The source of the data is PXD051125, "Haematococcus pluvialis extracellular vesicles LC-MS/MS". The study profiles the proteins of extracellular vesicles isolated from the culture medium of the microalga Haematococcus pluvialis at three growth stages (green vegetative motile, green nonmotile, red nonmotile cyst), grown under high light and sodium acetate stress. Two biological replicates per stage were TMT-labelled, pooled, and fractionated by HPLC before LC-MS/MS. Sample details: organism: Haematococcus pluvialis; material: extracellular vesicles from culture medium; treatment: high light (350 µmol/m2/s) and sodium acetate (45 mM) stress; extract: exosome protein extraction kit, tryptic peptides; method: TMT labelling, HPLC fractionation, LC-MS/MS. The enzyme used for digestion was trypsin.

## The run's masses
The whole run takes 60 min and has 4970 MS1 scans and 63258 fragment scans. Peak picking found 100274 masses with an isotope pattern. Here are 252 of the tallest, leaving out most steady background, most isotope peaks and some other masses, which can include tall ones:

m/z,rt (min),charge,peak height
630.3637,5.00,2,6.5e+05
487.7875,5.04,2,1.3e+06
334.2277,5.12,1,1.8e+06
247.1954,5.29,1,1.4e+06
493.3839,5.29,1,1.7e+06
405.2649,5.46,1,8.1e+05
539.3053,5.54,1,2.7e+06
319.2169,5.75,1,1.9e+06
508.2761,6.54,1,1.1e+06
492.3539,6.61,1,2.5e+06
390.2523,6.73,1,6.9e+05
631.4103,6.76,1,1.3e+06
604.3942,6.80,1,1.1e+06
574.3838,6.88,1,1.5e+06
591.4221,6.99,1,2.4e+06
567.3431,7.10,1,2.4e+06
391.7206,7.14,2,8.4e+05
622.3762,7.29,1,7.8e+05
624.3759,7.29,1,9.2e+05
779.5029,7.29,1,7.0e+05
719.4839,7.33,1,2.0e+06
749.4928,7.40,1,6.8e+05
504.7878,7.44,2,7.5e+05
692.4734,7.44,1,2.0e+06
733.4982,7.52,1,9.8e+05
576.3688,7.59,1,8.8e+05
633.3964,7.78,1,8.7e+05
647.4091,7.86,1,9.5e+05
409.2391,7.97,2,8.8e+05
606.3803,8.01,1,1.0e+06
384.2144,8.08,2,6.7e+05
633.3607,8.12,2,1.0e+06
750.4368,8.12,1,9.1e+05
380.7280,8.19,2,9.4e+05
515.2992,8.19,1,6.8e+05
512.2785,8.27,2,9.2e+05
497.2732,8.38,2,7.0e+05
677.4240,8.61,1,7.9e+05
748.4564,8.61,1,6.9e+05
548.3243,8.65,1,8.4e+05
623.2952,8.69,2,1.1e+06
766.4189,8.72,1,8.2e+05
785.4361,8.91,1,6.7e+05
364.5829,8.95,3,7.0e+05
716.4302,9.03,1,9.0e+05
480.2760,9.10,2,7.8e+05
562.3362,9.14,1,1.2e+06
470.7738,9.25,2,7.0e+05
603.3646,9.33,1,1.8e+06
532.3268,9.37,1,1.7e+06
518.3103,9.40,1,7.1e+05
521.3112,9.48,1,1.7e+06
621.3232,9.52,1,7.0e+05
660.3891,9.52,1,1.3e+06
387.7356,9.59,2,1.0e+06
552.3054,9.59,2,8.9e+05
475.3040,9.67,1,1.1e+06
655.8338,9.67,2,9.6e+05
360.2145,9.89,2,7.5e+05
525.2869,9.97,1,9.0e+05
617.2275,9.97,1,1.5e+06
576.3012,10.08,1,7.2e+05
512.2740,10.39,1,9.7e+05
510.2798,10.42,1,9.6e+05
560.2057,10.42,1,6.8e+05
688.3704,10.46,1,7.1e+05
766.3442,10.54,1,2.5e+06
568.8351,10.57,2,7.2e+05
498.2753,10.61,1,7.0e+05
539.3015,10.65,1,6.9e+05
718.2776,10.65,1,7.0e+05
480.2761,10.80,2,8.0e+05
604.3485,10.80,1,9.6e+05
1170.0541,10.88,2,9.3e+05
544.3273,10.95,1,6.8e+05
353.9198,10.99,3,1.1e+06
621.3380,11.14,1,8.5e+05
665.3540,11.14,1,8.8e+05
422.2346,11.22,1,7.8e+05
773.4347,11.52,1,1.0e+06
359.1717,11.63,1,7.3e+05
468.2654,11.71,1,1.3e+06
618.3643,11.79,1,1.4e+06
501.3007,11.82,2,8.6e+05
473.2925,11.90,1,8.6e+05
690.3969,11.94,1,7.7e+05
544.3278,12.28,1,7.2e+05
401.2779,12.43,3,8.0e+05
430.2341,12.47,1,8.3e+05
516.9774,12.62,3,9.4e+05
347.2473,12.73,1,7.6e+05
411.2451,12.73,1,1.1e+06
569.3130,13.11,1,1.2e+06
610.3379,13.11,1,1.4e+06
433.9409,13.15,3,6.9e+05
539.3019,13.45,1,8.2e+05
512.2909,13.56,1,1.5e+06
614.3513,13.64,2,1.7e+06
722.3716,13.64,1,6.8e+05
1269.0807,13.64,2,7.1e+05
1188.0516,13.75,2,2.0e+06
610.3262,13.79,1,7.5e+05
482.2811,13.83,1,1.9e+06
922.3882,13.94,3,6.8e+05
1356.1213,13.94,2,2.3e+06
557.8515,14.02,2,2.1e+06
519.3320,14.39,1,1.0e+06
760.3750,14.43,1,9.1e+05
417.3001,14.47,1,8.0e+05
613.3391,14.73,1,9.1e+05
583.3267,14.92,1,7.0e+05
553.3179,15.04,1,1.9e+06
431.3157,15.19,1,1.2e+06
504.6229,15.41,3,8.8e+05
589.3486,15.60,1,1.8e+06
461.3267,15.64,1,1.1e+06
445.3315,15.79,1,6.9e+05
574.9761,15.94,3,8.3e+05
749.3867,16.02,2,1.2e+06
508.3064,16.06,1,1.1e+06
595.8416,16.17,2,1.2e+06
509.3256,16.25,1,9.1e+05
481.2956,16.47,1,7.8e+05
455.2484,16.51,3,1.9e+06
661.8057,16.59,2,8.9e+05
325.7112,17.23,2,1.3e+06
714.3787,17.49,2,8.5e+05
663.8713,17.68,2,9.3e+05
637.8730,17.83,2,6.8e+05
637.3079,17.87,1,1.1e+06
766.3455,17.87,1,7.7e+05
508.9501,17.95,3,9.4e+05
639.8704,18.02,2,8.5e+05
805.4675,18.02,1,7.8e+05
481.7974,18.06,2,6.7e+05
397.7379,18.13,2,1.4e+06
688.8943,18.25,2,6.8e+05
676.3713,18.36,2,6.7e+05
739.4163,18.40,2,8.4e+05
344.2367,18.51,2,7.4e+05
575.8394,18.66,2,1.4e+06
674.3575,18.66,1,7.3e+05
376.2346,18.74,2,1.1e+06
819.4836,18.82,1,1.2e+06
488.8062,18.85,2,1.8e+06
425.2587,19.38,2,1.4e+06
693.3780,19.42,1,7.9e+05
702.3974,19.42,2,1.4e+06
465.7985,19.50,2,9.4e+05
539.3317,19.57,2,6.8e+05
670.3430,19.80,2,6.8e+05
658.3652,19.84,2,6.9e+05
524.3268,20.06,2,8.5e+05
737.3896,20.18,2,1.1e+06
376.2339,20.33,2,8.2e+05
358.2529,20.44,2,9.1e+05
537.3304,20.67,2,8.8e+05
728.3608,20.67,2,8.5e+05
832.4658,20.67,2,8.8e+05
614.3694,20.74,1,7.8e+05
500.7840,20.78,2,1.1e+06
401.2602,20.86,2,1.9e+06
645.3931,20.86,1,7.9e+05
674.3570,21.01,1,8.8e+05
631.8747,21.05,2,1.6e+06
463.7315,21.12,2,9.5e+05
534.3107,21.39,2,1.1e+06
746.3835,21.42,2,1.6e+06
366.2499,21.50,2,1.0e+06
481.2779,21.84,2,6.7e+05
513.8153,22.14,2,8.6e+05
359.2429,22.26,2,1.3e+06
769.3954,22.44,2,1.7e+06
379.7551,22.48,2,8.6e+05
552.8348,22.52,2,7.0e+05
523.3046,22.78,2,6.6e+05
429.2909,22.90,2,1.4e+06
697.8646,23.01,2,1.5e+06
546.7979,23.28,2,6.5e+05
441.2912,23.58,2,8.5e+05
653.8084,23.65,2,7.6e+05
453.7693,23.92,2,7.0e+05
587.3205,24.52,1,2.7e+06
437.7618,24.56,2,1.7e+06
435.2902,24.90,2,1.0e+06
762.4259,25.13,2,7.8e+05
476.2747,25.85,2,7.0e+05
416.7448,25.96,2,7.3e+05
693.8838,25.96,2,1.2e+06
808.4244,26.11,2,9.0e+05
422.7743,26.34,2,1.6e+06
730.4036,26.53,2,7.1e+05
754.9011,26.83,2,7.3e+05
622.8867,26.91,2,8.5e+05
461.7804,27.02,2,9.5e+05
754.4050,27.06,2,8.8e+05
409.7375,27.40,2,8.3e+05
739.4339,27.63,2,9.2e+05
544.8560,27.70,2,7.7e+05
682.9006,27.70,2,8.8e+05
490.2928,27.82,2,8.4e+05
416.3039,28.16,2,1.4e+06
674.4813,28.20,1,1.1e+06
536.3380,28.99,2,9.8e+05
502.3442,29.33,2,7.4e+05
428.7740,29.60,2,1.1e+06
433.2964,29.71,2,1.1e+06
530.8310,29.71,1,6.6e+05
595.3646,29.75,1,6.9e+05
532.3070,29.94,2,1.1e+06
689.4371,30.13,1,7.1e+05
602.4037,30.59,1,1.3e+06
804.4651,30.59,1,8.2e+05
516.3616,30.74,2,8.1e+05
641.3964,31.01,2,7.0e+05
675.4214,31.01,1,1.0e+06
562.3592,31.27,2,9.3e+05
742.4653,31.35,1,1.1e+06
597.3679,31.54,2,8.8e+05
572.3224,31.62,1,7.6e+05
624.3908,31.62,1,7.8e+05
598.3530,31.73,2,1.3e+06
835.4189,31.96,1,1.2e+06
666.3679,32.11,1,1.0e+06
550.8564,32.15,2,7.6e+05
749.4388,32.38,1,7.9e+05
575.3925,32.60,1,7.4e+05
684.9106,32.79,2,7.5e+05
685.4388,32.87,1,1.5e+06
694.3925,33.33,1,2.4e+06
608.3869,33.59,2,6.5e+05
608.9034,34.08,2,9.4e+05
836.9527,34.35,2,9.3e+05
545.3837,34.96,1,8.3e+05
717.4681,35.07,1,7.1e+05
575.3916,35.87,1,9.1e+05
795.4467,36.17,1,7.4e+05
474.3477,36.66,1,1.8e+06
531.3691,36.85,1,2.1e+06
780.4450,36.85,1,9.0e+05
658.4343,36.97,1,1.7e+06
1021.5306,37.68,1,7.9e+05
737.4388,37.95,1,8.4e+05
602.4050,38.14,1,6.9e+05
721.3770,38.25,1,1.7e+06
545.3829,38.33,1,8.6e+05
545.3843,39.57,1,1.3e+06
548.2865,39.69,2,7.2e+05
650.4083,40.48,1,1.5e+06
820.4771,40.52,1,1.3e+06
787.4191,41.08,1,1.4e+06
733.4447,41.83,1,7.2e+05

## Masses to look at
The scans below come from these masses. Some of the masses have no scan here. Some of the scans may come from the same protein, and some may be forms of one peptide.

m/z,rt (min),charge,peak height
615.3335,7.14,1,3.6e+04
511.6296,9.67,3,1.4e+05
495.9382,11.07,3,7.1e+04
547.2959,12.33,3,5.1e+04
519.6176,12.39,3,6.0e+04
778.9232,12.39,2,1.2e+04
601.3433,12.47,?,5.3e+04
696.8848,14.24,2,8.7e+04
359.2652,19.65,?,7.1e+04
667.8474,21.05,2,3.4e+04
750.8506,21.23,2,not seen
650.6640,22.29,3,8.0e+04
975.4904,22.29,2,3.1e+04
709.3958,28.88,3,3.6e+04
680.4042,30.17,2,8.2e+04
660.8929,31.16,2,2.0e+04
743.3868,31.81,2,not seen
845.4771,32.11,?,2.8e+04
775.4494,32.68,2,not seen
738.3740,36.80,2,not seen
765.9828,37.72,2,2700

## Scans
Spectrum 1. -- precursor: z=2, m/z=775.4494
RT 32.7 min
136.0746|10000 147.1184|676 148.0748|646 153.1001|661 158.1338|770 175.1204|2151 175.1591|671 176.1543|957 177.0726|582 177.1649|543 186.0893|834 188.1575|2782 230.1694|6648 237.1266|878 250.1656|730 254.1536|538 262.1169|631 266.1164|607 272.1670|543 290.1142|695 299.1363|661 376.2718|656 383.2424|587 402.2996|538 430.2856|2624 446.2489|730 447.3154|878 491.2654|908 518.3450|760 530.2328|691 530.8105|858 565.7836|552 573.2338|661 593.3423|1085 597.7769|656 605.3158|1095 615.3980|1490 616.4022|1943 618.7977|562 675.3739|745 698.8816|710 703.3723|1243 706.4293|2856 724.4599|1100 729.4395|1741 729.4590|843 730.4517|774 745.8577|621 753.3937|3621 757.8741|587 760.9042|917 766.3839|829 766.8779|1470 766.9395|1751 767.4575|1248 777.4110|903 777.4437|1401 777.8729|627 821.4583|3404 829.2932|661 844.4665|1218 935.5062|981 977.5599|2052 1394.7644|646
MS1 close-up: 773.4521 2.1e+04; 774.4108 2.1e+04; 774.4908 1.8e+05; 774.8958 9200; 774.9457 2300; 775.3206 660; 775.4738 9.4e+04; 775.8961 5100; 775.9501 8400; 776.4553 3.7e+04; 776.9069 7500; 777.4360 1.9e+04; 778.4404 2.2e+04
What it could be:
1. (+229.16)-SIYIDNPAAK(+229.16) (99%)
Peak annotations:
376.2718  y(1)
447.3154  y(2)
518.3450  y(3)
615.3980  y(4)
729.4395  y(5)
844.4665  y(6)
430.2856  b(2)
593.3423  b(3)
706.4293  b(4)
821.4583  b(5)
935.5062  b(6)
766.9395  precursor-NH3++
136.0746  Y immonium
230.1694  tag ion

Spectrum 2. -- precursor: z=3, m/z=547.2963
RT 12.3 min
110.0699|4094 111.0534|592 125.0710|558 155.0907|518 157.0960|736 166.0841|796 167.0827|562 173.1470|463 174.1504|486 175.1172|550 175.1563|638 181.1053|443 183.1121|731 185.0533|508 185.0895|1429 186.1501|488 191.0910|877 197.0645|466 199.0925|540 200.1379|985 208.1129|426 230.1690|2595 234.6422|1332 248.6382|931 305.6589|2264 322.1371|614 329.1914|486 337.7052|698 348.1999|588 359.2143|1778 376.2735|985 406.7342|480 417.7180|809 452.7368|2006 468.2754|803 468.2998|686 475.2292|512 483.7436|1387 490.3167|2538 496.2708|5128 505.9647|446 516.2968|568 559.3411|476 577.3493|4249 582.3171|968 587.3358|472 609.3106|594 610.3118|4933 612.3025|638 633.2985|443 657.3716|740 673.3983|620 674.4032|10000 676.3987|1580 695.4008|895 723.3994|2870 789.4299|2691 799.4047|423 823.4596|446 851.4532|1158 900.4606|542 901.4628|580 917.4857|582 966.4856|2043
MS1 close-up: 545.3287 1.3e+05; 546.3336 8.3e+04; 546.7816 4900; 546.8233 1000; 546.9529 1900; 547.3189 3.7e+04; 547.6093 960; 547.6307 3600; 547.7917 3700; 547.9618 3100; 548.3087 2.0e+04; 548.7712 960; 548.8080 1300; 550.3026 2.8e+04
What it could be:
1. (+229.16)-EHNLQDPSNK(+229.16) (99%)
Peak annotations:
376.2735  y(1)
490.3167  y(2)
577.3493  y(3)
674.4032  y(4)
337.7052  y(4)++
789.4299  y(5)
917.4857  y(6)
359.2143  b(1)
496.2708  b(2)
248.6382  b(2)++
610.3118  b(3)
305.6589  b(3)++
723.3994  b(4)
851.4532  b(5)
966.4856  b(6)
483.7436  b(6)++
559.3411  y(3)-H2O
657.3716  y(4)-NH3
329.1914  y(4)-NH3++
900.4606  y(6)-NH3
417.7180  b(5)-NH3++
475.2292  b(6)-NH3++
468.2754  a(2)
582.3171  a(3)
695.4008  a(4)
823.4596  a(5)
157.0960  internal PS-CO
167.0827  internal PS-H2O
185.0895  internal PS
110.0699  H immonium
230.1690  tag ion
901.4628  y(6)-NH3 M+1

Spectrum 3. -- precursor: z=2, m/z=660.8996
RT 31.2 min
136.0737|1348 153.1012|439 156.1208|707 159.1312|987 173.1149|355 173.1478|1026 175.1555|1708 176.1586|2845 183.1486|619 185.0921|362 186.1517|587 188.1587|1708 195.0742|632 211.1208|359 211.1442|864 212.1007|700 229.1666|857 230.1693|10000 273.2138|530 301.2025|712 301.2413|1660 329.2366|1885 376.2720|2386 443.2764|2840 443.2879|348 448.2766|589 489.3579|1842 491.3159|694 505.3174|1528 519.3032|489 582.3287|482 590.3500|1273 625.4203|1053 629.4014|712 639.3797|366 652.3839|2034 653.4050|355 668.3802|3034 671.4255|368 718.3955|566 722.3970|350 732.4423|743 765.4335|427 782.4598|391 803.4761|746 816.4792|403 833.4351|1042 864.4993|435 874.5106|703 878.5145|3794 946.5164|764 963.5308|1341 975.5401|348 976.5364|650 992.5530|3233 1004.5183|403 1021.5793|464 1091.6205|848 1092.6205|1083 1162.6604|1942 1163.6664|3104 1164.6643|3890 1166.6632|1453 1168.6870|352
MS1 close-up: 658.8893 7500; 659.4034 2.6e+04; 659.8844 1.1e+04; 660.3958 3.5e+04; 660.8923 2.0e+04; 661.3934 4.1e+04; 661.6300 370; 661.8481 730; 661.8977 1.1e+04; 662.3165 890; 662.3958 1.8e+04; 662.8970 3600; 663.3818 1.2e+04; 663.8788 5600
What it could be:
1. (+229.16)-VNPLYEK(+229.16) (95%)
Peak annotations:
376.2720  y(1)
505.3174  y(2)
668.3802  y(3)
878.5145  y(5)
992.5530  y(6)
329.2366  b(1)
443.2764  b(2)
653.4050  b(4)
816.4792  b(5)
975.5401  y(6)-NH3
301.2413  a(1)
625.4203  a(4)
652.3839  precursor-NH3++
136.0737  Y immonium
230.1693  tag ion

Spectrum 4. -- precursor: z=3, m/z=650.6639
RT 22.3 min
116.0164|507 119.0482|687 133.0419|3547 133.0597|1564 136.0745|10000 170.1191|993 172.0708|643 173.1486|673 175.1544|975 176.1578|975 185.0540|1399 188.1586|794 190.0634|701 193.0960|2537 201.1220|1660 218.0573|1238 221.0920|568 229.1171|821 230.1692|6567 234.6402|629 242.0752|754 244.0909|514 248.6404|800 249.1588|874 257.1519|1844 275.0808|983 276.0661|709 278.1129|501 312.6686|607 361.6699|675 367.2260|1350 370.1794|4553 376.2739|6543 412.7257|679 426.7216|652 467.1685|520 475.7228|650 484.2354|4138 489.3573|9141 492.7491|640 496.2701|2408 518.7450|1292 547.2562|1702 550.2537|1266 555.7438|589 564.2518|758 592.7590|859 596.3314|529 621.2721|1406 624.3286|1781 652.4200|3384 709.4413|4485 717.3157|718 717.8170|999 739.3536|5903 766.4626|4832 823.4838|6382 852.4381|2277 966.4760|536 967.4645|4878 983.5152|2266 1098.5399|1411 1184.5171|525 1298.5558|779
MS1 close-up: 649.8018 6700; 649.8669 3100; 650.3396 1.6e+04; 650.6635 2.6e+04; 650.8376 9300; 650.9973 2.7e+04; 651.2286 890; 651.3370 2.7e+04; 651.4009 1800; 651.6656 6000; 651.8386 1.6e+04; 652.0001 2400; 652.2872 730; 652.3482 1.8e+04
What it could be:
1. (+229.16)-HEQDLDC(+57.02)GGGYIK(+229.16) (99%)
Peak annotations:
376.2739  y(1)
489.3573  y(2)
652.4200  y(3)
709.4413  y(4)
766.4626  y(5)
823.4838  y(6)
983.5152  y(7)
1098.5399  y(8)
367.2260  b(1)
496.2701  b(2)
248.6404  b(2)++
624.3286  b(3)
312.6686  b(3)++
739.3536  b(4)
370.1794  b(4)++
852.4381  b(5)
426.7216  b(5)++
967.4645  b(6)
484.2354  b(6)++
564.2518  b(7)++
1184.5171  b(8)
592.7590  b(8)++
621.2721  b(9)++
1298.5558  b(10)
361.6699  b(4)-NH3++
475.7228  b(6)-NH3++
596.3314  a(3)
172.0708  internal GGG
190.0634  internal C(+57.02)G-CO
193.0960  internal GY-CO
201.1220  internal DL-CO
218.0573  internal C(+57.02)G
221.0920  internal GY
229.1171  internal DL
244.0909  internal QD
275.0808  internal C(+57.02)GG
276.0661  internal DC(+57.02)
278.1129  internal GGY
133.0419  C(cam) immonium
136.0745  Y immonium
230.1692  tag ion

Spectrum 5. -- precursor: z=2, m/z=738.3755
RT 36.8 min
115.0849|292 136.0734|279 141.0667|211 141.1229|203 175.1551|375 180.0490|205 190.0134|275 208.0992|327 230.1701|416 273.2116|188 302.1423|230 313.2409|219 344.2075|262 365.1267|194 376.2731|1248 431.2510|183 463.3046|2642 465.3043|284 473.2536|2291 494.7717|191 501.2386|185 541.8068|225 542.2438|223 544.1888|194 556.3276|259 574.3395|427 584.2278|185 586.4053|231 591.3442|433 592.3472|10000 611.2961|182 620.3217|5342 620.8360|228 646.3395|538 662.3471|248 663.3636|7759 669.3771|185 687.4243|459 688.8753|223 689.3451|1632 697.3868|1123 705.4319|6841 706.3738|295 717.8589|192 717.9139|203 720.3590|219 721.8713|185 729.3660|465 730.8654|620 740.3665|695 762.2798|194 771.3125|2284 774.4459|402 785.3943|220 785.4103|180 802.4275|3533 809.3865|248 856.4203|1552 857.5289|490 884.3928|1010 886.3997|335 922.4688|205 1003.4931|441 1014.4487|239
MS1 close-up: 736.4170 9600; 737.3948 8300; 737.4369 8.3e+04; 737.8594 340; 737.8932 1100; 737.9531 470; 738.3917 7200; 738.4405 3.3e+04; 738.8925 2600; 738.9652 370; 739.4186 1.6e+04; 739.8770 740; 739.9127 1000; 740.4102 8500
What it could be:
1. (+229.16)-NEFC(+47.98)LESK(+229.16) (90%)
Peak annotations:
376.2731  y(1)
463.3046  y(2)
592.3472  y(3)
705.4319  y(4)
856.4203  y(5)
1003.4931  y(6)
344.2075  b(1)
473.2536  b(2)
620.3217  b(3)
771.3125  b(4)
884.3928  b(5)
574.3395  y(3)-H2O
687.4243  y(4)-H2O
729.3660  precursor-H2O++
230.1701  tag ion

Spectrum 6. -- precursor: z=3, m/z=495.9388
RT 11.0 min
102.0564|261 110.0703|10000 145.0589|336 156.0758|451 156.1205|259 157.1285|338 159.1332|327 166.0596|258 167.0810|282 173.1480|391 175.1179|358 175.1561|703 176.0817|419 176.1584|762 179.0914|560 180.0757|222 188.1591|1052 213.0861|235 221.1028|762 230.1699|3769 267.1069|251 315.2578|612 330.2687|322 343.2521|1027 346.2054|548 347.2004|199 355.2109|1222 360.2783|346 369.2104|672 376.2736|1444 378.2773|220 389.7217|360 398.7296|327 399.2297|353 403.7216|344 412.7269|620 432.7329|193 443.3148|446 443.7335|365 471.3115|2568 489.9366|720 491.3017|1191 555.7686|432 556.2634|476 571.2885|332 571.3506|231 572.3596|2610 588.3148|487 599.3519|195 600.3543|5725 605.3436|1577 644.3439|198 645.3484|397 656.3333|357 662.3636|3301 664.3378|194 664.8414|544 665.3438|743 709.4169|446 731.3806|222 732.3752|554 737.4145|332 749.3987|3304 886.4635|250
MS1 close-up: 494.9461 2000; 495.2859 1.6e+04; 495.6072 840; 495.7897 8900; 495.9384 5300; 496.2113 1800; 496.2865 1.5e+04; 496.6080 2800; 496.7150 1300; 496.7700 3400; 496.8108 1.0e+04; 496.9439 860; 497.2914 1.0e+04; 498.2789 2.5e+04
What it could be:
1. (+229.16)-LQEHSGNDK(+229.16) (99%)
Peak annotations:
376.2736  y(1)
491.3017  y(2)
605.3436  y(3)
662.3636  y(4)
749.3987  y(5)
886.4635  y(6)
443.7335  y(6)++
343.2521  b(1)
471.3115  b(2)
600.3543  b(3)
737.4145  b(4)
369.2104  b(4)++
412.7269  b(5)++
555.7686  b(8)++
588.3148  y(3)-NH3
645.3484  y(4)-NH3
731.3806  y(5)-H2O
732.3752  y(5)-NH3
403.7216  b(5)-H2O++
315.2578  a(1)
443.3148  a(2)
572.3596  a(3)
709.4169  a(4)
489.9366  precursor-H2O+++
145.0589  internal SG
267.1069  internal EH
110.0703  H immonium
230.1699  tag ion

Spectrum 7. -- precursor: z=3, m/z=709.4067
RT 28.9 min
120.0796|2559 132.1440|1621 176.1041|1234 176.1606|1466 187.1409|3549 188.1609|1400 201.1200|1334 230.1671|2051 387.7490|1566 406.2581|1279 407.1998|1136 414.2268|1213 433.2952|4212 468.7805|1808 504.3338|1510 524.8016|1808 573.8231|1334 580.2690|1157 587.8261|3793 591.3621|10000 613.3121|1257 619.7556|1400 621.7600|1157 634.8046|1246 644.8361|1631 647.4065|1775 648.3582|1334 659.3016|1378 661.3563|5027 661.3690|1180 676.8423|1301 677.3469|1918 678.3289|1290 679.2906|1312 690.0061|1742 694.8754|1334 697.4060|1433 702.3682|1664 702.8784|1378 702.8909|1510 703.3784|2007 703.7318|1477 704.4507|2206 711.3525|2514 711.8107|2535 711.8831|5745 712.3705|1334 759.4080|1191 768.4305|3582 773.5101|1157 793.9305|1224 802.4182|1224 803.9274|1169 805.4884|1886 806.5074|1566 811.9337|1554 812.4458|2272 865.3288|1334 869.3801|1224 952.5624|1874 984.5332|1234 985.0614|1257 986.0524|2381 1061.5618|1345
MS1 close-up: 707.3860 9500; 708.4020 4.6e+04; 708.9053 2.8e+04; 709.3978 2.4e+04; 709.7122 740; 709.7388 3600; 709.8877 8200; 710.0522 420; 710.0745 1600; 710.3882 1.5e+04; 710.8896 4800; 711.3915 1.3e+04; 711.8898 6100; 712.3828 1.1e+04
What it could be:
1. (+229.16)-K(+229.16)ADGSAGEFTLSAGK(+229.16) (90%)
Peak annotations:
433.2952  y(2)
504.3338  y(3)
591.3621  y(4)
704.4507  y(5)
805.4884  y(6)
952.5624  y(7)
587.8261  b(8)++
661.3563  b(9)++
711.8831  b(10)++
768.4305  b(11)++
811.9337  b(12)++
702.8784  b(10)-H2O++
703.3784  b(10)-NH3++
759.4080  b(11)-H2O++
703.7318  precursor-NH3+++
120.0796  F immonium
230.1671  tag ion

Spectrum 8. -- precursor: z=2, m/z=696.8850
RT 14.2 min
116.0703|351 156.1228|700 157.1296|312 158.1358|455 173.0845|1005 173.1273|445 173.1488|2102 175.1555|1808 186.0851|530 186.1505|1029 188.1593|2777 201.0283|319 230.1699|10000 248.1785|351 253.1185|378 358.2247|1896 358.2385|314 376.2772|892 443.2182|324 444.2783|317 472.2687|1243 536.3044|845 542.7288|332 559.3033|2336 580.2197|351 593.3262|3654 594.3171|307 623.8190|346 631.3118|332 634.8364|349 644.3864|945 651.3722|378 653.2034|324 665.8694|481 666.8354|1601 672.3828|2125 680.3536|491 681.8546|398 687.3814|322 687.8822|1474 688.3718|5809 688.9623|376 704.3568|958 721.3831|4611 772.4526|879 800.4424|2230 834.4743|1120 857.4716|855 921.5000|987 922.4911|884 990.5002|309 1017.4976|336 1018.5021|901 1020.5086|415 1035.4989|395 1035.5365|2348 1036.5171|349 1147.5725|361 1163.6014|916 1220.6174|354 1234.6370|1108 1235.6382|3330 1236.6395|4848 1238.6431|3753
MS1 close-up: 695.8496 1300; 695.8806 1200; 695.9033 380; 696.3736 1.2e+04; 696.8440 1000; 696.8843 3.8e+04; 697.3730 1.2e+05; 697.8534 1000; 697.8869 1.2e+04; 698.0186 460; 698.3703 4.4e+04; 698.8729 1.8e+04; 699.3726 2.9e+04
What it could be:
1. (+229.16)-QNSIQGC(+57.02)K(+229.16) (99%)
Peak annotations:
376.2772  y(1)
536.3044  y(2)
593.3262  y(3)
721.3831  y(4)
834.4743  y(5)
921.5000  y(6)
1035.5365  y(7)
358.2247  b(1)
472.2687  b(2)
559.3033  b(3)
672.3828  b(4)
800.4424  b(5)
857.4716  b(6)
1017.4976  b(7)
704.3568  y(4)-NH3
1018.5021  y(7)-NH3
444.2783  a(2)
644.3864  a(4)
772.4526  a(5)
687.8822  precursor-H2O++
688.3718  precursor-NH3++
186.0851  internal QG
230.1699  tag ion

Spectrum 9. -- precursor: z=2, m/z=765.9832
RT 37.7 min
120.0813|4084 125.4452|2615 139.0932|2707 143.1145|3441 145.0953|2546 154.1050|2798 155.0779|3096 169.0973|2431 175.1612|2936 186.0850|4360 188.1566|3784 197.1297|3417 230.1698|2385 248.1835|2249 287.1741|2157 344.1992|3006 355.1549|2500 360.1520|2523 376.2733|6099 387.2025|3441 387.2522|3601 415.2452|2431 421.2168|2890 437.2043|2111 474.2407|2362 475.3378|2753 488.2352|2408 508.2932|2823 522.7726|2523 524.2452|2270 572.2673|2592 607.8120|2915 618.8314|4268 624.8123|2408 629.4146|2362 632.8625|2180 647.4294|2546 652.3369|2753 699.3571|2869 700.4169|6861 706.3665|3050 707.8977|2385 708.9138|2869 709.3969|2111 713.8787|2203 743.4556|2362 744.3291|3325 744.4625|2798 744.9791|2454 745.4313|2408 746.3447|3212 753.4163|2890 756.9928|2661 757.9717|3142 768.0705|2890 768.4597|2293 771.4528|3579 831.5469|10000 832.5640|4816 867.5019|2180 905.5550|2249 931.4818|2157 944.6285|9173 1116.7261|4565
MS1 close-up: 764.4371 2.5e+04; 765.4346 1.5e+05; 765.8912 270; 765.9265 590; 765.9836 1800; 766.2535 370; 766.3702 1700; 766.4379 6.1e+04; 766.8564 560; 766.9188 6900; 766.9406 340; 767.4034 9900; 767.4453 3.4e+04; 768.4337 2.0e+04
What it could be:
1. (+229.16)-NATALAITAVK(+229.16) (99%)
Peak annotations:
376.2733  y(1)
475.3378  y(2)
647.4294  y(4)
831.5469  y(6)
944.6285  y(7)
1116.7261  y(9)
415.2452  b(2)
700.4169  b(5)
771.4528  b(6)
629.4146  y(4)-H2O
867.5019  b(7)-NH3
387.2522  a(2)
743.4556  a(6)
230.1698  tag ion

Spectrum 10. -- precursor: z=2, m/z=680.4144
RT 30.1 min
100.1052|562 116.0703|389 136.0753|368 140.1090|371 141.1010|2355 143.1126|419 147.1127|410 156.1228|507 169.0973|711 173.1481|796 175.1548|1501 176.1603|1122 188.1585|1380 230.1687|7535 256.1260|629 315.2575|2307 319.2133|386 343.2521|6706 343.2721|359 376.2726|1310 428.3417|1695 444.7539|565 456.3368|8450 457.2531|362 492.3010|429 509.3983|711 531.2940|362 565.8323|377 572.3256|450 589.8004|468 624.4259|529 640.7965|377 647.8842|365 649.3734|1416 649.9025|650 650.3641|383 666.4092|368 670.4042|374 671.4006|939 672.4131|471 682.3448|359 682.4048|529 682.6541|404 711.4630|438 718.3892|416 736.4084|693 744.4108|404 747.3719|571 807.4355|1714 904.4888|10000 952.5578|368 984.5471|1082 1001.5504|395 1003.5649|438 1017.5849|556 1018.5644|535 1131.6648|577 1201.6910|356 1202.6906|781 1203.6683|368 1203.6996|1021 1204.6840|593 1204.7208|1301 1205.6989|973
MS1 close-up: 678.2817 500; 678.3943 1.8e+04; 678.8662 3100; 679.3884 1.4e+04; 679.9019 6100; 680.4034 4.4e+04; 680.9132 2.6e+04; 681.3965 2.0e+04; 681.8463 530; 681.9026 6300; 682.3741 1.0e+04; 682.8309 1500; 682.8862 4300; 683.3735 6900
What it could be:
1. (+229.16)-LIPASSADK(+229.16) (99%)
Peak annotations:
376.2726  y(1)
649.3734  y(4)
736.4084  y(5)
807.4355  y(6)
904.4888  y(7)
1017.5849  y(8)
343.2521  b(1)
456.3368  b(2)
624.4259  b(4)
711.4630  b(5)
984.5471  b(8)
718.3892  y(5)-H2O
315.2575  a(1)
428.3417  a(2)
671.4006  precursor-H2O++
141.1010  internal PA-CO
169.0973  internal PA
256.1260  internal PAS
230.1687  tag ion

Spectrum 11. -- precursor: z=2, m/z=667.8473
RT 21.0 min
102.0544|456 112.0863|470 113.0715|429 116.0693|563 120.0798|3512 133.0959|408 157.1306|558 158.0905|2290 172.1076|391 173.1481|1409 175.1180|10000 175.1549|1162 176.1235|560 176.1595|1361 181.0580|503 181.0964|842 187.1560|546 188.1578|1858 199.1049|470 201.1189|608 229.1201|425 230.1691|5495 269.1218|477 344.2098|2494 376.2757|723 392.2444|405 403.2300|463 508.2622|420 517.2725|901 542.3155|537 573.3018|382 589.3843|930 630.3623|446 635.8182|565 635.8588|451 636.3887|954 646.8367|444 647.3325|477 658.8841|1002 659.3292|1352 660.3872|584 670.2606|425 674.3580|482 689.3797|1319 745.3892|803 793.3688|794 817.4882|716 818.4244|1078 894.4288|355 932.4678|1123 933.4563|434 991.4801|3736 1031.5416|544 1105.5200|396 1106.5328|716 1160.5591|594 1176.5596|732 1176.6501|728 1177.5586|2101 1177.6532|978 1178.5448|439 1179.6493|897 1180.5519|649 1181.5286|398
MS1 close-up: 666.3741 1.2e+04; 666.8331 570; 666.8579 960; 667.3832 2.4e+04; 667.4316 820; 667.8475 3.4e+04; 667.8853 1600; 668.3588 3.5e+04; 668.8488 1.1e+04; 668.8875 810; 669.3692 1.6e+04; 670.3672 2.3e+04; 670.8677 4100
What it could be:
1. (+229.16)-NPTFENVER (99%)
Peak annotations:
175.1180  y(1)
403.2300  y(3)
517.2725  y(4)
793.3688  y(6)
894.4288  y(7)
991.4801  y(8)
344.2098  b(1)
542.3155  b(3)
689.3797  b(4)
818.4244  b(5)
932.4678  b(6)
1031.5416  b(7)
1160.5591  b(8)
158.0905  y(1)-NH3
659.3292  precursor-NH3++
102.0544  E immonium
112.0863  R-NH3 immonium
120.0798  F immonium
230.1691  tag ion
176.1235  y(1) M+1

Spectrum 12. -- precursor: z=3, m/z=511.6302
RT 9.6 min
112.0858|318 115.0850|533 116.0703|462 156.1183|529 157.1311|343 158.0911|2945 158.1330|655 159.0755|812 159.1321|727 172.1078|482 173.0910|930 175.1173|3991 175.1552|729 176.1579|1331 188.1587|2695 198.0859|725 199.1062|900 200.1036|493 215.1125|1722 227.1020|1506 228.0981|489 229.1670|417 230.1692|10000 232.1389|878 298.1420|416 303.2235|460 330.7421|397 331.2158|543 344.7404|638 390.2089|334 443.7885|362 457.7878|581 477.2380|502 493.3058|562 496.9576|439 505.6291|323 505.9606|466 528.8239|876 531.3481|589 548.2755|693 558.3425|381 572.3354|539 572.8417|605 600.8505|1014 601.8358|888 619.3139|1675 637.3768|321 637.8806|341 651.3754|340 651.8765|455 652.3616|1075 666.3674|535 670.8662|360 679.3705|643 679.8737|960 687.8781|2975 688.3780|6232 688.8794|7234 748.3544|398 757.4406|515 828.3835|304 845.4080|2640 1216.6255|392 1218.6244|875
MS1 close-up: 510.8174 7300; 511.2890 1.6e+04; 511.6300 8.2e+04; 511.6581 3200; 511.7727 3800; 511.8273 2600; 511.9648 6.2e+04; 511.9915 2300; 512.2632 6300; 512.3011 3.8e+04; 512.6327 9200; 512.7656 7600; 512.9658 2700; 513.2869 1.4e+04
What it could be:
1. (+229.16)-TK(+229.16)PEAASGTGR (99%)
Peak annotations:
175.1173  y(1)
232.1389  y(2)
390.2089  y(4)
477.2380  y(5)
548.2755  y(6)
619.3139  y(7)
748.3544  y(8)
845.4080  y(9)
601.8358  y(10)++
331.2158  b(1)
344.7404  b(2)++
457.7878  b(4)++
493.3058  b(5)++
528.8239  b(6)++
572.3354  b(7)++
600.8505  b(8)++
651.3754  b(9)++
158.0911  y(1)-NH3
215.1125  y(2)-NH3
828.3835  y(9)-NH3
303.2235  a(1)
505.6291  precursor-H2O+++
112.0858  R-NH3 immonium
230.1692  tag ion
505.9606  precursor-H2O+++ M+1
572.8417  b(7)++ M+1
651.8765  b(9)++ M+1

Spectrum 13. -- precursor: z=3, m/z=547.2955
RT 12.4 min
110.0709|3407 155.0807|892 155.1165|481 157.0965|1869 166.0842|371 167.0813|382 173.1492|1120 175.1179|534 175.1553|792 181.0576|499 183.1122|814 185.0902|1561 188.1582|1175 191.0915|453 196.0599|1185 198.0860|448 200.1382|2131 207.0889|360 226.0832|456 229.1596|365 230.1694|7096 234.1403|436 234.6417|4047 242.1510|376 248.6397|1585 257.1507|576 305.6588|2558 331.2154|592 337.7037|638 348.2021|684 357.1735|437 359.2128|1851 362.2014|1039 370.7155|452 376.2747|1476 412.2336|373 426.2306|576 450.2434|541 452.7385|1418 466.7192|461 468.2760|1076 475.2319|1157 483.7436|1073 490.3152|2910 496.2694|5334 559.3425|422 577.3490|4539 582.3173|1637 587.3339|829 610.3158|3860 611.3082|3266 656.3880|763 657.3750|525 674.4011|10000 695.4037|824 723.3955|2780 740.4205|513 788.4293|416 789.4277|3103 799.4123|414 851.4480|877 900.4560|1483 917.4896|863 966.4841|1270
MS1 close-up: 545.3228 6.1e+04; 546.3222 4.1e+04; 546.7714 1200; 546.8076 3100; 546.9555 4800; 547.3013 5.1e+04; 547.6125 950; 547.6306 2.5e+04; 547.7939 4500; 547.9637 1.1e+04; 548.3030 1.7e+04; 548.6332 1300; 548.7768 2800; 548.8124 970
Same precursor as scan 2 and at about the same time. The peaks in common include scan 2's b(6)++, y(1), y(2), y(3), y(4), y(4)++, y(5) and y(6).
What it could be:
1. (+229.16)-EHNLQDPSNK(+229.16) (99%)
Peak annotations:
376.2747  y(1)
490.3152  y(2)
577.3490  y(3)
674.4011  y(4)
337.7037  y(4)++
789.4277  y(5)
917.4896  y(6)
359.2128  b(1)
496.2694  b(2)
248.6397  b(2)++
610.3158  b(3)
305.6588  b(3)++
723.3955  b(4)
362.2014  b(4)++
851.4480  b(5)
426.2306  b(5)++
966.4841  b(6)
483.7436  b(6)++
559.3425  y(3)-H2O
656.3880  y(4)-H2O
657.3750  y(4)-NH3
900.4560  y(6)-NH3
450.2434  y(6)-H2O++
475.2319  b(6)-NH3++
331.2154  a(1)
468.2760  a(2)
582.3173  a(3)
695.4037  a(4)
157.0965  internal PS-CO
167.0813  internal PS-H2O
185.0902  internal PS
242.1510  internal LQ
357.1735  internal LQD
110.0709  H immonium
230.1694  tag ion

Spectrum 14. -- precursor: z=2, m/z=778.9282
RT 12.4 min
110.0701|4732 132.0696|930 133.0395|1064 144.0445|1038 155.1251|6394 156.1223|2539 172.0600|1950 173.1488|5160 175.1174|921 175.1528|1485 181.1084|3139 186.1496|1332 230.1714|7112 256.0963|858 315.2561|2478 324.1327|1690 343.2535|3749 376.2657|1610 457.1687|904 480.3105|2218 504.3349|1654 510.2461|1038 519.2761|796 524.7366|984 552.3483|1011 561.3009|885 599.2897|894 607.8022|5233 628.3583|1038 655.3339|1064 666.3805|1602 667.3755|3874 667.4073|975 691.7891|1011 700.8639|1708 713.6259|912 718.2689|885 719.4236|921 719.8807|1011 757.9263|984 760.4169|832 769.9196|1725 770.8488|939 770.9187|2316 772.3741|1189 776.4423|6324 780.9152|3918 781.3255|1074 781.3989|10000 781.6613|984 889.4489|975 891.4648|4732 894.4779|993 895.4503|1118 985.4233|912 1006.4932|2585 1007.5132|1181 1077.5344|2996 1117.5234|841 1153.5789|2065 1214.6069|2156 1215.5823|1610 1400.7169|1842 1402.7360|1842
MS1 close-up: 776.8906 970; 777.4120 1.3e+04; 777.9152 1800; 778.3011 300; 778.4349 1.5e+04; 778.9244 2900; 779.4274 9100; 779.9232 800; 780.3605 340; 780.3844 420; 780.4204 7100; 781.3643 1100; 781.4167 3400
What it could be:
1. (+229.16)-IHADDGGSAQK(+229.16) (99%)
Peak annotations:
504.3349  y(2)
719.4236  y(5)
776.4423  y(6)
891.4648  y(7)
1006.4932  y(8)
1077.5344  y(9)
1214.6069  y(10)
607.8022  y(10)++
343.2535  b(1)
480.3105  b(2)
666.3805  b(4)
781.3989  b(5)
895.4503  b(7)
599.2897  y(10)-NH3++
315.2561  a(1)
769.9196  precursor-H2O++
110.0701  H immonium
230.1714  tag ion

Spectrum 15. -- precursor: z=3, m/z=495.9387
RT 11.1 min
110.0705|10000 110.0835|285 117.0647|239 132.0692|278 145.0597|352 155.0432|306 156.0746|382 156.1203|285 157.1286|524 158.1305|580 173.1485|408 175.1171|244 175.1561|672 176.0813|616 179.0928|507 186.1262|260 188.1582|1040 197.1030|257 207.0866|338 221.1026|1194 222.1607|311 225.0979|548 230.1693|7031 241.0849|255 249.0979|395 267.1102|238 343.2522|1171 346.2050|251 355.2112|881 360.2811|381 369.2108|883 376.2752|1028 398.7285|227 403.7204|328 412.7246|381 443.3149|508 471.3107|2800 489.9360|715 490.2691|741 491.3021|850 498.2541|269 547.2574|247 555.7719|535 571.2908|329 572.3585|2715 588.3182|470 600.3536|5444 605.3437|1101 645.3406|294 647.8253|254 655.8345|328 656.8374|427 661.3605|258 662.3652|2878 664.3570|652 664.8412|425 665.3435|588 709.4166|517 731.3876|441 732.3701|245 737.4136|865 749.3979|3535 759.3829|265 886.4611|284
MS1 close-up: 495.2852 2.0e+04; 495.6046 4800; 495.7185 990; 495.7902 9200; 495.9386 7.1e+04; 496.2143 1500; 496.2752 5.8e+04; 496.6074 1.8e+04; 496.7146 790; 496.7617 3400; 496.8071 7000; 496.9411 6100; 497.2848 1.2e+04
The same precursor as scan 6 and at about the same time. Shared peaks include scan 6's b(5)++, b(8)++, y(1), y(2), y(3), y(4), y(5) and y(6).
What it could be:
1. (+229.16)-LQEHSGNDK(+229.16) (99%)
Peak annotations:
376.2752  y(1)
491.3021  y(2)
605.3437  y(3)
662.3652  y(4)
749.3979  y(5)
886.4611  y(6)
343.2522  b(1)
471.3107  b(2)
600.3536  b(3)
737.4136  b(4)
369.2108  b(4)++
412.7246  b(5)++
498.2541  b(7)++
555.7719  b(8)++
588.3182  y(3)-NH3
645.3406  y(4)-NH3
731.3876  y(5)-H2O
732.3701  y(5)-NH3
403.7204  b(5)-H2O++
547.2574  b(8)-NH3++
443.3149  a(2)
572.3585  a(3)
709.4166  a(4)
489.9360  precursor-H2O+++
117.0647  internal SG-CO
145.0597  internal SG
197.1030  internal HS-CO
207.0866  internal HS-H2O
225.0979  internal HS
249.0979  internal EH-H2O
267.1102  internal EH
110.0705  H immonium
230.1693  tag ion
490.2691  precursor-H2O+++ M+1

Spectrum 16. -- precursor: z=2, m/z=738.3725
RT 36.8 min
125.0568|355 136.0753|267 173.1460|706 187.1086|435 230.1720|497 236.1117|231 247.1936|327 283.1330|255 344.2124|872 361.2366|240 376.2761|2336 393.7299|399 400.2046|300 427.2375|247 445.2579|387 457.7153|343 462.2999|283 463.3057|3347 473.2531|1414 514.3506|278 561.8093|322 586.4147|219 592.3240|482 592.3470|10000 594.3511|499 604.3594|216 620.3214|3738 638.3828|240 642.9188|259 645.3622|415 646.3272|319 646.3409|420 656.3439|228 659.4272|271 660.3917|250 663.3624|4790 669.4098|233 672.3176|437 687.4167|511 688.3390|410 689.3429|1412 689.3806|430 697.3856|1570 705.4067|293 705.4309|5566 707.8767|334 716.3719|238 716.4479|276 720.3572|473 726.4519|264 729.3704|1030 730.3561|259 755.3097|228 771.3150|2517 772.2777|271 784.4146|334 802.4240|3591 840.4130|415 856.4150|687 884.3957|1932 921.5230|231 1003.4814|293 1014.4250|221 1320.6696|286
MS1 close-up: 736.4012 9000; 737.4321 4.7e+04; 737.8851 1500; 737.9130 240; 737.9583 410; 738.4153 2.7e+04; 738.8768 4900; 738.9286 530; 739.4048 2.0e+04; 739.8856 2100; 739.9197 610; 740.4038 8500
The same precursor as scan 5 and at about the same time. The peaks in common include scan 5's b(2), b(3), b(4), b(5), y(1), y(2), y(3) and y(4).
What it could be:
1. (+229.16)-NEFC(+47.98)LESK(+229.16) (90%)
Peak annotations:
376.2761  y(1)
463.3057  y(2)
592.3470  y(3)
705.4309  y(4)
344.2124  b(1)
473.2531  b(2)
620.3214  b(3)
771.3150  b(4)
884.3957  b(5)
687.4167  y(4)-H2O
445.2579  a(2)
592.3240  a(3)
729.3704  precursor-H2O++

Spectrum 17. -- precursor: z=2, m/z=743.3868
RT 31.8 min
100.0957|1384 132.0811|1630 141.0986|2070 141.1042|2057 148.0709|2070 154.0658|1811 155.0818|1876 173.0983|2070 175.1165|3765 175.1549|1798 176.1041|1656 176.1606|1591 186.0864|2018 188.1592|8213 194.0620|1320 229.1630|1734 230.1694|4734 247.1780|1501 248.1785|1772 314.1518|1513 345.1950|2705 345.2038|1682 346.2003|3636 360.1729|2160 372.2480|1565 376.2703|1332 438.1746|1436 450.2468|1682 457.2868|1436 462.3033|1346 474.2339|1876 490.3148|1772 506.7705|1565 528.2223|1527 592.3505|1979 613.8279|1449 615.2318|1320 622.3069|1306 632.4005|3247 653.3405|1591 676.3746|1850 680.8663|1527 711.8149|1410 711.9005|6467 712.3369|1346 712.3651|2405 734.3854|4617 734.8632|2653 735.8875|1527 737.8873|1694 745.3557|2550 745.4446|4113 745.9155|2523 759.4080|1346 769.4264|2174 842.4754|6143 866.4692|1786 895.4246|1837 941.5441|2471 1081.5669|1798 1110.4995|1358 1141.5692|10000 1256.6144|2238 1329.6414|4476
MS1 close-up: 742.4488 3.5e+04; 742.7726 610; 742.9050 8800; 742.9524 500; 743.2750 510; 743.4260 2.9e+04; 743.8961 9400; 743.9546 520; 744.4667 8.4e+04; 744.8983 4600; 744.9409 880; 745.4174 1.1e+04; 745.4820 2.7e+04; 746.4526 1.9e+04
What it could be:
1. (+229.16)-N(+0.98)EFC(+57.02)LESK(+229.16) (85%)
2. none of these (15%)
Peak annotations:
376.2703  y(1)
592.3505  y(3)
506.7705  y(6)++
1141.5692  y(7)
345.1950  b(1)
474.2339  b(2)
1110.4995  b(7)
734.3854  precursor-H2O++
734.8632  precursor-NH3++
230.1694  tag ion

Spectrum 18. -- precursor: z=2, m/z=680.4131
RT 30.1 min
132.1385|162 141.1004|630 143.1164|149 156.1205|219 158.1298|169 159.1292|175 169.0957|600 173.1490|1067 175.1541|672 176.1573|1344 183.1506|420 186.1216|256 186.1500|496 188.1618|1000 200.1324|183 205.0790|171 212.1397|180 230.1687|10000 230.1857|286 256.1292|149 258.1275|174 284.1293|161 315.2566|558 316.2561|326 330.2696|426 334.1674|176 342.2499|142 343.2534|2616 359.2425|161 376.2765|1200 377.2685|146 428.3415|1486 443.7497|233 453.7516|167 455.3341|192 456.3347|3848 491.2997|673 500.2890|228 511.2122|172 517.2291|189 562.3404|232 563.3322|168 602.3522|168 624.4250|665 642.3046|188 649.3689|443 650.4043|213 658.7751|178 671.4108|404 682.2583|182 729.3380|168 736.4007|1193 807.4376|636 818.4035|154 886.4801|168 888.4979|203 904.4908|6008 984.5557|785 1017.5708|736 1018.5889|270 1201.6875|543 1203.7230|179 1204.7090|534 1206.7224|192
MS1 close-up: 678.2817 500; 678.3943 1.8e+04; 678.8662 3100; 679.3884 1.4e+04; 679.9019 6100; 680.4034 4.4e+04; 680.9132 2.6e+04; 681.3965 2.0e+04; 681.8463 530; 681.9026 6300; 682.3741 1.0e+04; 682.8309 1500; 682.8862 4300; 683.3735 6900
The same precursor as scan 10 and at about the same time. The peaks in common include scan 10's b(4), b(8), y(1), y(4), y(5), y(6), y(7) and y(8).
What it could be:
1. (+229.16)-LIPASSADK(+229.16) (99%)
Peak annotations:
376.2765  y(1)
491.2997  y(2)
562.3404  y(3)
649.3689  y(4)
736.4007  y(5)
807.4376  y(6)
904.4908  y(7)
1017.5708  y(8)
343.2534  b(1)
456.3347  b(2)
624.4250  b(4)
984.5557  b(8)
886.4801  y(7)-H2O
500.2890  y(8)-H2O++
315.2566  a(1)
428.3415  a(2)
671.4108  precursor-H2O++
141.1004  internal PA-CO
169.0957  internal PA
256.1292  internal PAS
230.1687  tag ion

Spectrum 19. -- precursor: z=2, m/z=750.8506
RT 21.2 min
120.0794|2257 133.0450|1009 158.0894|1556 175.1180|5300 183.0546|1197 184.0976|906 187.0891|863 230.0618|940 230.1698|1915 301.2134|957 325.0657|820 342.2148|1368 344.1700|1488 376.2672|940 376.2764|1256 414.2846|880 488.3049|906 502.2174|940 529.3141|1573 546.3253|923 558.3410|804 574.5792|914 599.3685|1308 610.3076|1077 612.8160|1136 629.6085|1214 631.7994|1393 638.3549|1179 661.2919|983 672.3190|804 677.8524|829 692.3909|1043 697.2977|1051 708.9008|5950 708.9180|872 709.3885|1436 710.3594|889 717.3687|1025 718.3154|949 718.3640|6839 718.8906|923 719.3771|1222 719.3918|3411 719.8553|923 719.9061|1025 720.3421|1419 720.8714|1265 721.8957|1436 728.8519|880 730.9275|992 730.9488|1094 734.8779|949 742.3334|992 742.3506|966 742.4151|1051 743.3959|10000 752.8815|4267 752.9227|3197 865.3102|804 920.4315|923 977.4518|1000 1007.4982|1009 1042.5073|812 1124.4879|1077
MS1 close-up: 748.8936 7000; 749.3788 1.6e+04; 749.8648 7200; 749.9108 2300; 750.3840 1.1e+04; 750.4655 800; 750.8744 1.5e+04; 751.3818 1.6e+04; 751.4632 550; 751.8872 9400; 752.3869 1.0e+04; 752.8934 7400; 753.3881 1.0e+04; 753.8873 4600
What it could be:
1. (+229.16)-ALSGSC(+57.02)DGDSFR (65%)
2. none of these (35%)
Peak annotations:
175.1180  y(1)
414.2846  b(2)
558.3410  b(4)
920.4315  b(7)
977.4518  b(8)
158.0894  y(1)-NH3
742.3334  precursor-NH3++
120.0794  F immonium
230.1698  tag ion

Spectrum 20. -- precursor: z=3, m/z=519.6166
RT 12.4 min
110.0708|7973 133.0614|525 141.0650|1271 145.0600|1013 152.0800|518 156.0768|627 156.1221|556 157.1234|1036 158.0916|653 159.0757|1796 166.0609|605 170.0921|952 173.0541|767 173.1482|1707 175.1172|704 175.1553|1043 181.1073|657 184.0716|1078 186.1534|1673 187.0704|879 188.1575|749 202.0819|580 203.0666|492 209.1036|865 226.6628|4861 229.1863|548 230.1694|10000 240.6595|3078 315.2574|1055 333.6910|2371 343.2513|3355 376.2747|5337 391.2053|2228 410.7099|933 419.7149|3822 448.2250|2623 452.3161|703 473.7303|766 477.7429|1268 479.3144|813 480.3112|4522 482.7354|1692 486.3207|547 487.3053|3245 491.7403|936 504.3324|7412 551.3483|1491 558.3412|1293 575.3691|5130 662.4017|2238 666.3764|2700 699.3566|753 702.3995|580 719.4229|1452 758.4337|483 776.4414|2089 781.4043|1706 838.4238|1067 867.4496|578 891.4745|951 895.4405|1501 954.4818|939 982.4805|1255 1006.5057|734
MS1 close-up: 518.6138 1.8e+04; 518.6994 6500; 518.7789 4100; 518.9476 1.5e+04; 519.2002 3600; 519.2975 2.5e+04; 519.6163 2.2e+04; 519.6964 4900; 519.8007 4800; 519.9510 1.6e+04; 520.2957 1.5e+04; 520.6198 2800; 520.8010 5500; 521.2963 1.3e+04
The same neutral mass as scan 14, at another charge and at about the same time. Shared peaks include scan 14's b(4), b(5), b(7), y(2), y(5), y(6), y(7) and y(8).
What it could be:
1. (+229.16)-IHADDGGSAQK(+229.16) (99%)
Peak annotations:
376.2747  y(1)
504.3324  y(2)
575.3691  y(3)
662.4017  y(4)
719.4229  y(5)
776.4414  y(6)
891.4745  y(7)
1006.5057  y(8)
343.2513  b(1)
480.3112  b(2)
240.6595  b(2)++
551.3483  b(3)
666.3764  b(4)
333.6910  b(4)++
781.4043  b(5)
391.2053  b(5)++
838.4238  b(6)
419.7149  b(6)++
895.4405  b(7)
448.2250  b(7)++
982.4805  b(8)
491.7403  b(8)++
486.3207  y(2)-H2O
487.3053  y(2)-NH3
558.3412  y(3)-NH3
702.3995  y(5)-NH3
758.4337  y(6)-H2O
410.7099  b(6)-H2O++
482.7354  b(8)-H2O++
315.2574  a(1)
452.3161  a(2)
867.4496  a(7)
954.4818  a(8)
141.0650  internal SA-H2O
145.0600  internal GS
159.0757  internal SA
173.0541  internal DG
181.1073  internal HA-CO
184.0716  internal GGS-H2O
187.0704  internal AD
202.0819  internal GGS
209.1036  internal HA
110.0708  H immonium
230.1694  tag ion

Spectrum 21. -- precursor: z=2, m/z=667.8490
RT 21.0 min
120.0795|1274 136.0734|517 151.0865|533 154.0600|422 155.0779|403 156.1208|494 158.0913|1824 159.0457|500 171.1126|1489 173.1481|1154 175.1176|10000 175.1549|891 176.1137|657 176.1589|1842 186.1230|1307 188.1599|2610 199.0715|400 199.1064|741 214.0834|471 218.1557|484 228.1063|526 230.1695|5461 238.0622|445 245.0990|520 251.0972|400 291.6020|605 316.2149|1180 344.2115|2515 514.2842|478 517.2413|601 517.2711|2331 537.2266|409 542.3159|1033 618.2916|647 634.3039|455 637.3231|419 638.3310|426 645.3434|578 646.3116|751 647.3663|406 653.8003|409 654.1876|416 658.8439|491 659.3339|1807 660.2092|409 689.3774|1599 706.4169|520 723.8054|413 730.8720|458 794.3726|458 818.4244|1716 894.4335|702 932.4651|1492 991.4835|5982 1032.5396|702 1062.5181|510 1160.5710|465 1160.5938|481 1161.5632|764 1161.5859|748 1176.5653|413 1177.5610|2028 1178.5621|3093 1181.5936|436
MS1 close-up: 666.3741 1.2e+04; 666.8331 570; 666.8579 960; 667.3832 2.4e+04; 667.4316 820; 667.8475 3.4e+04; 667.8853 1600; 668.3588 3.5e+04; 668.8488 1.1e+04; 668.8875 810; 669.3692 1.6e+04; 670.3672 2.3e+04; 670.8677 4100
The same precursor as scan 11 and at about the same time. The peaks in common include that scan's b(4), b(5), b(6), b(8), y(1), y(4), y(7) and y(8).
What it could be:
1. (+229.16)-NPTFENVER (99%)
Peak annotations:
175.1176  y(1)
517.2711  y(4)
646.3116  y(5)
894.4335  y(7)
991.4835  y(8)
344.2115  b(1)
542.3159  b(3)
689.3774  b(4)
818.4244  b(5)
932.4651  b(6)
1160.5710  b(8)
158.0913  y(1)-NH3
316.2149  a(1)
658.8439  precursor-H2O++
659.3339  precursor-NH3++
171.1126  internal PT-CO
199.1064  internal PT
120.0795  F immonium
230.1695  tag ion

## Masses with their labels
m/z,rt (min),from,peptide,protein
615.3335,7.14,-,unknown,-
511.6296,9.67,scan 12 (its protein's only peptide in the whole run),(+229.16)-TK(+229.16)PEAASGTGR,Ribosomal_L18e/L15P domain-containing protein (A0A699ZAB2) (rests on one peptide)
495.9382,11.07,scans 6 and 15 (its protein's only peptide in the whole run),(+229.16)-LQEHSGNDK(+229.16),RanBD1 domain-containing protein (A0A699YPC5) (rests on one peptide)
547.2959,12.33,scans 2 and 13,(+229.16)-EHNLQDPSNK(+229.16),SWIB domain-containing protein (A0A699Z404)
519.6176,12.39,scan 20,(+229.16)-IHADDGGSAQK(+229.16),SWIB domain-containing protein (A0A699Z404)
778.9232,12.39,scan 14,(+229.16)-IHADDGGSAQK(+229.16),SWIB domain-containing protein (A0A699Z404)
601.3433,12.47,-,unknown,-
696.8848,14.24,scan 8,(+229.16)-QNSIQGC(+57.02)K(+229.16),NFACT-R_1 domain-containing protein (A0A699YK91)
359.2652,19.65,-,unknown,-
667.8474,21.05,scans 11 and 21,(+229.16)-NPTFENVER,Uncharacterized protein (A0A699YIH1)
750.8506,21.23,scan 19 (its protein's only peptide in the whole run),(+229.16)-ALSGSC(+57.02)DGDSFR (uncertain),"Uncharacterized protein (A0A699Z131), if the peptide is right (rests on one peptide)"
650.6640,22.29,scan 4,(+229.16)-HEQDLDC(+57.02)GGGYIK(+229.16),Uncharacterized protein (A0A6A0ABY9)
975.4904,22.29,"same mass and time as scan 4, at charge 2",(+229.16)-HEQDLDC(+57.02)GGGYIK(+229.16),Uncharacterized protein (A0A6A0ABY9)
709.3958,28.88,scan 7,(+229.16)-K(+229.16)ADGSAGEFTLSAGK(+229.16),Uncharacterized protein (A0A6A0ABY9)
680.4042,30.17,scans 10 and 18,(+229.16)-LIPASSADK(+229.16),Uncharacterized protein (A0A6A0ABY9)
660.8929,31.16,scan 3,(+229.16)-VNPLYEK(+229.16),60S ribosomal protein L7a (A0A699ZIX3)
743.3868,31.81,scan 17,(+229.16)-N(+0.98)EFC(+57.02)LESK(+229.16),Uncharacterized protein (A0A699YIH1)
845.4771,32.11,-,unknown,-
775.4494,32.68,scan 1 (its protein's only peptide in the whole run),(+229.16)-SIYIDNPAAK(+229.16),T-complex 1 subunit beta (A0A699Z0J4) (rests on one peptide)
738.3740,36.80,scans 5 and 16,(+229.16)-NEFC(+47.98)LESK(+229.16),Uncharacterized protein (A0A699YIH1)
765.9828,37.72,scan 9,(+229.16)-NATALAITAVK(+229.16),60S ribosomal protein L7a (A0A699ZIX3)

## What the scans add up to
- Scans 2, 13, 14 and 20: 2 peptides of SWIB domain-containing protein (HaLaN_13975, A0A699Z404, Haematococcus lacustris). These scans cover residues 153-163 and 239-248 of its 286 residues.
- Scans 3 and 9: 2 peptides of 60S ribosomal protein L7a (HaLaN_19324, A0A699ZIX3, Haematococcus lacustris). These scans cover residues 25-31 and 183-193 of its 250 residues.
- Scans 4, 7, 10 and 18: 3 peptides of Uncharacterized protein (HaLaN_29226, A0A6A0ABY9, Haematococcus lacustris). These scans cover residues 41-55 and 100-121 of its 533 residues.
- Scans 5, 11, 16, 17 and 21: 2 peptides of Uncharacterized protein (HaLaN_05227, A0A699YIH1, Haematococcus lacustris). These scans cover residues 61-68 and 123-131 of its 438 residues.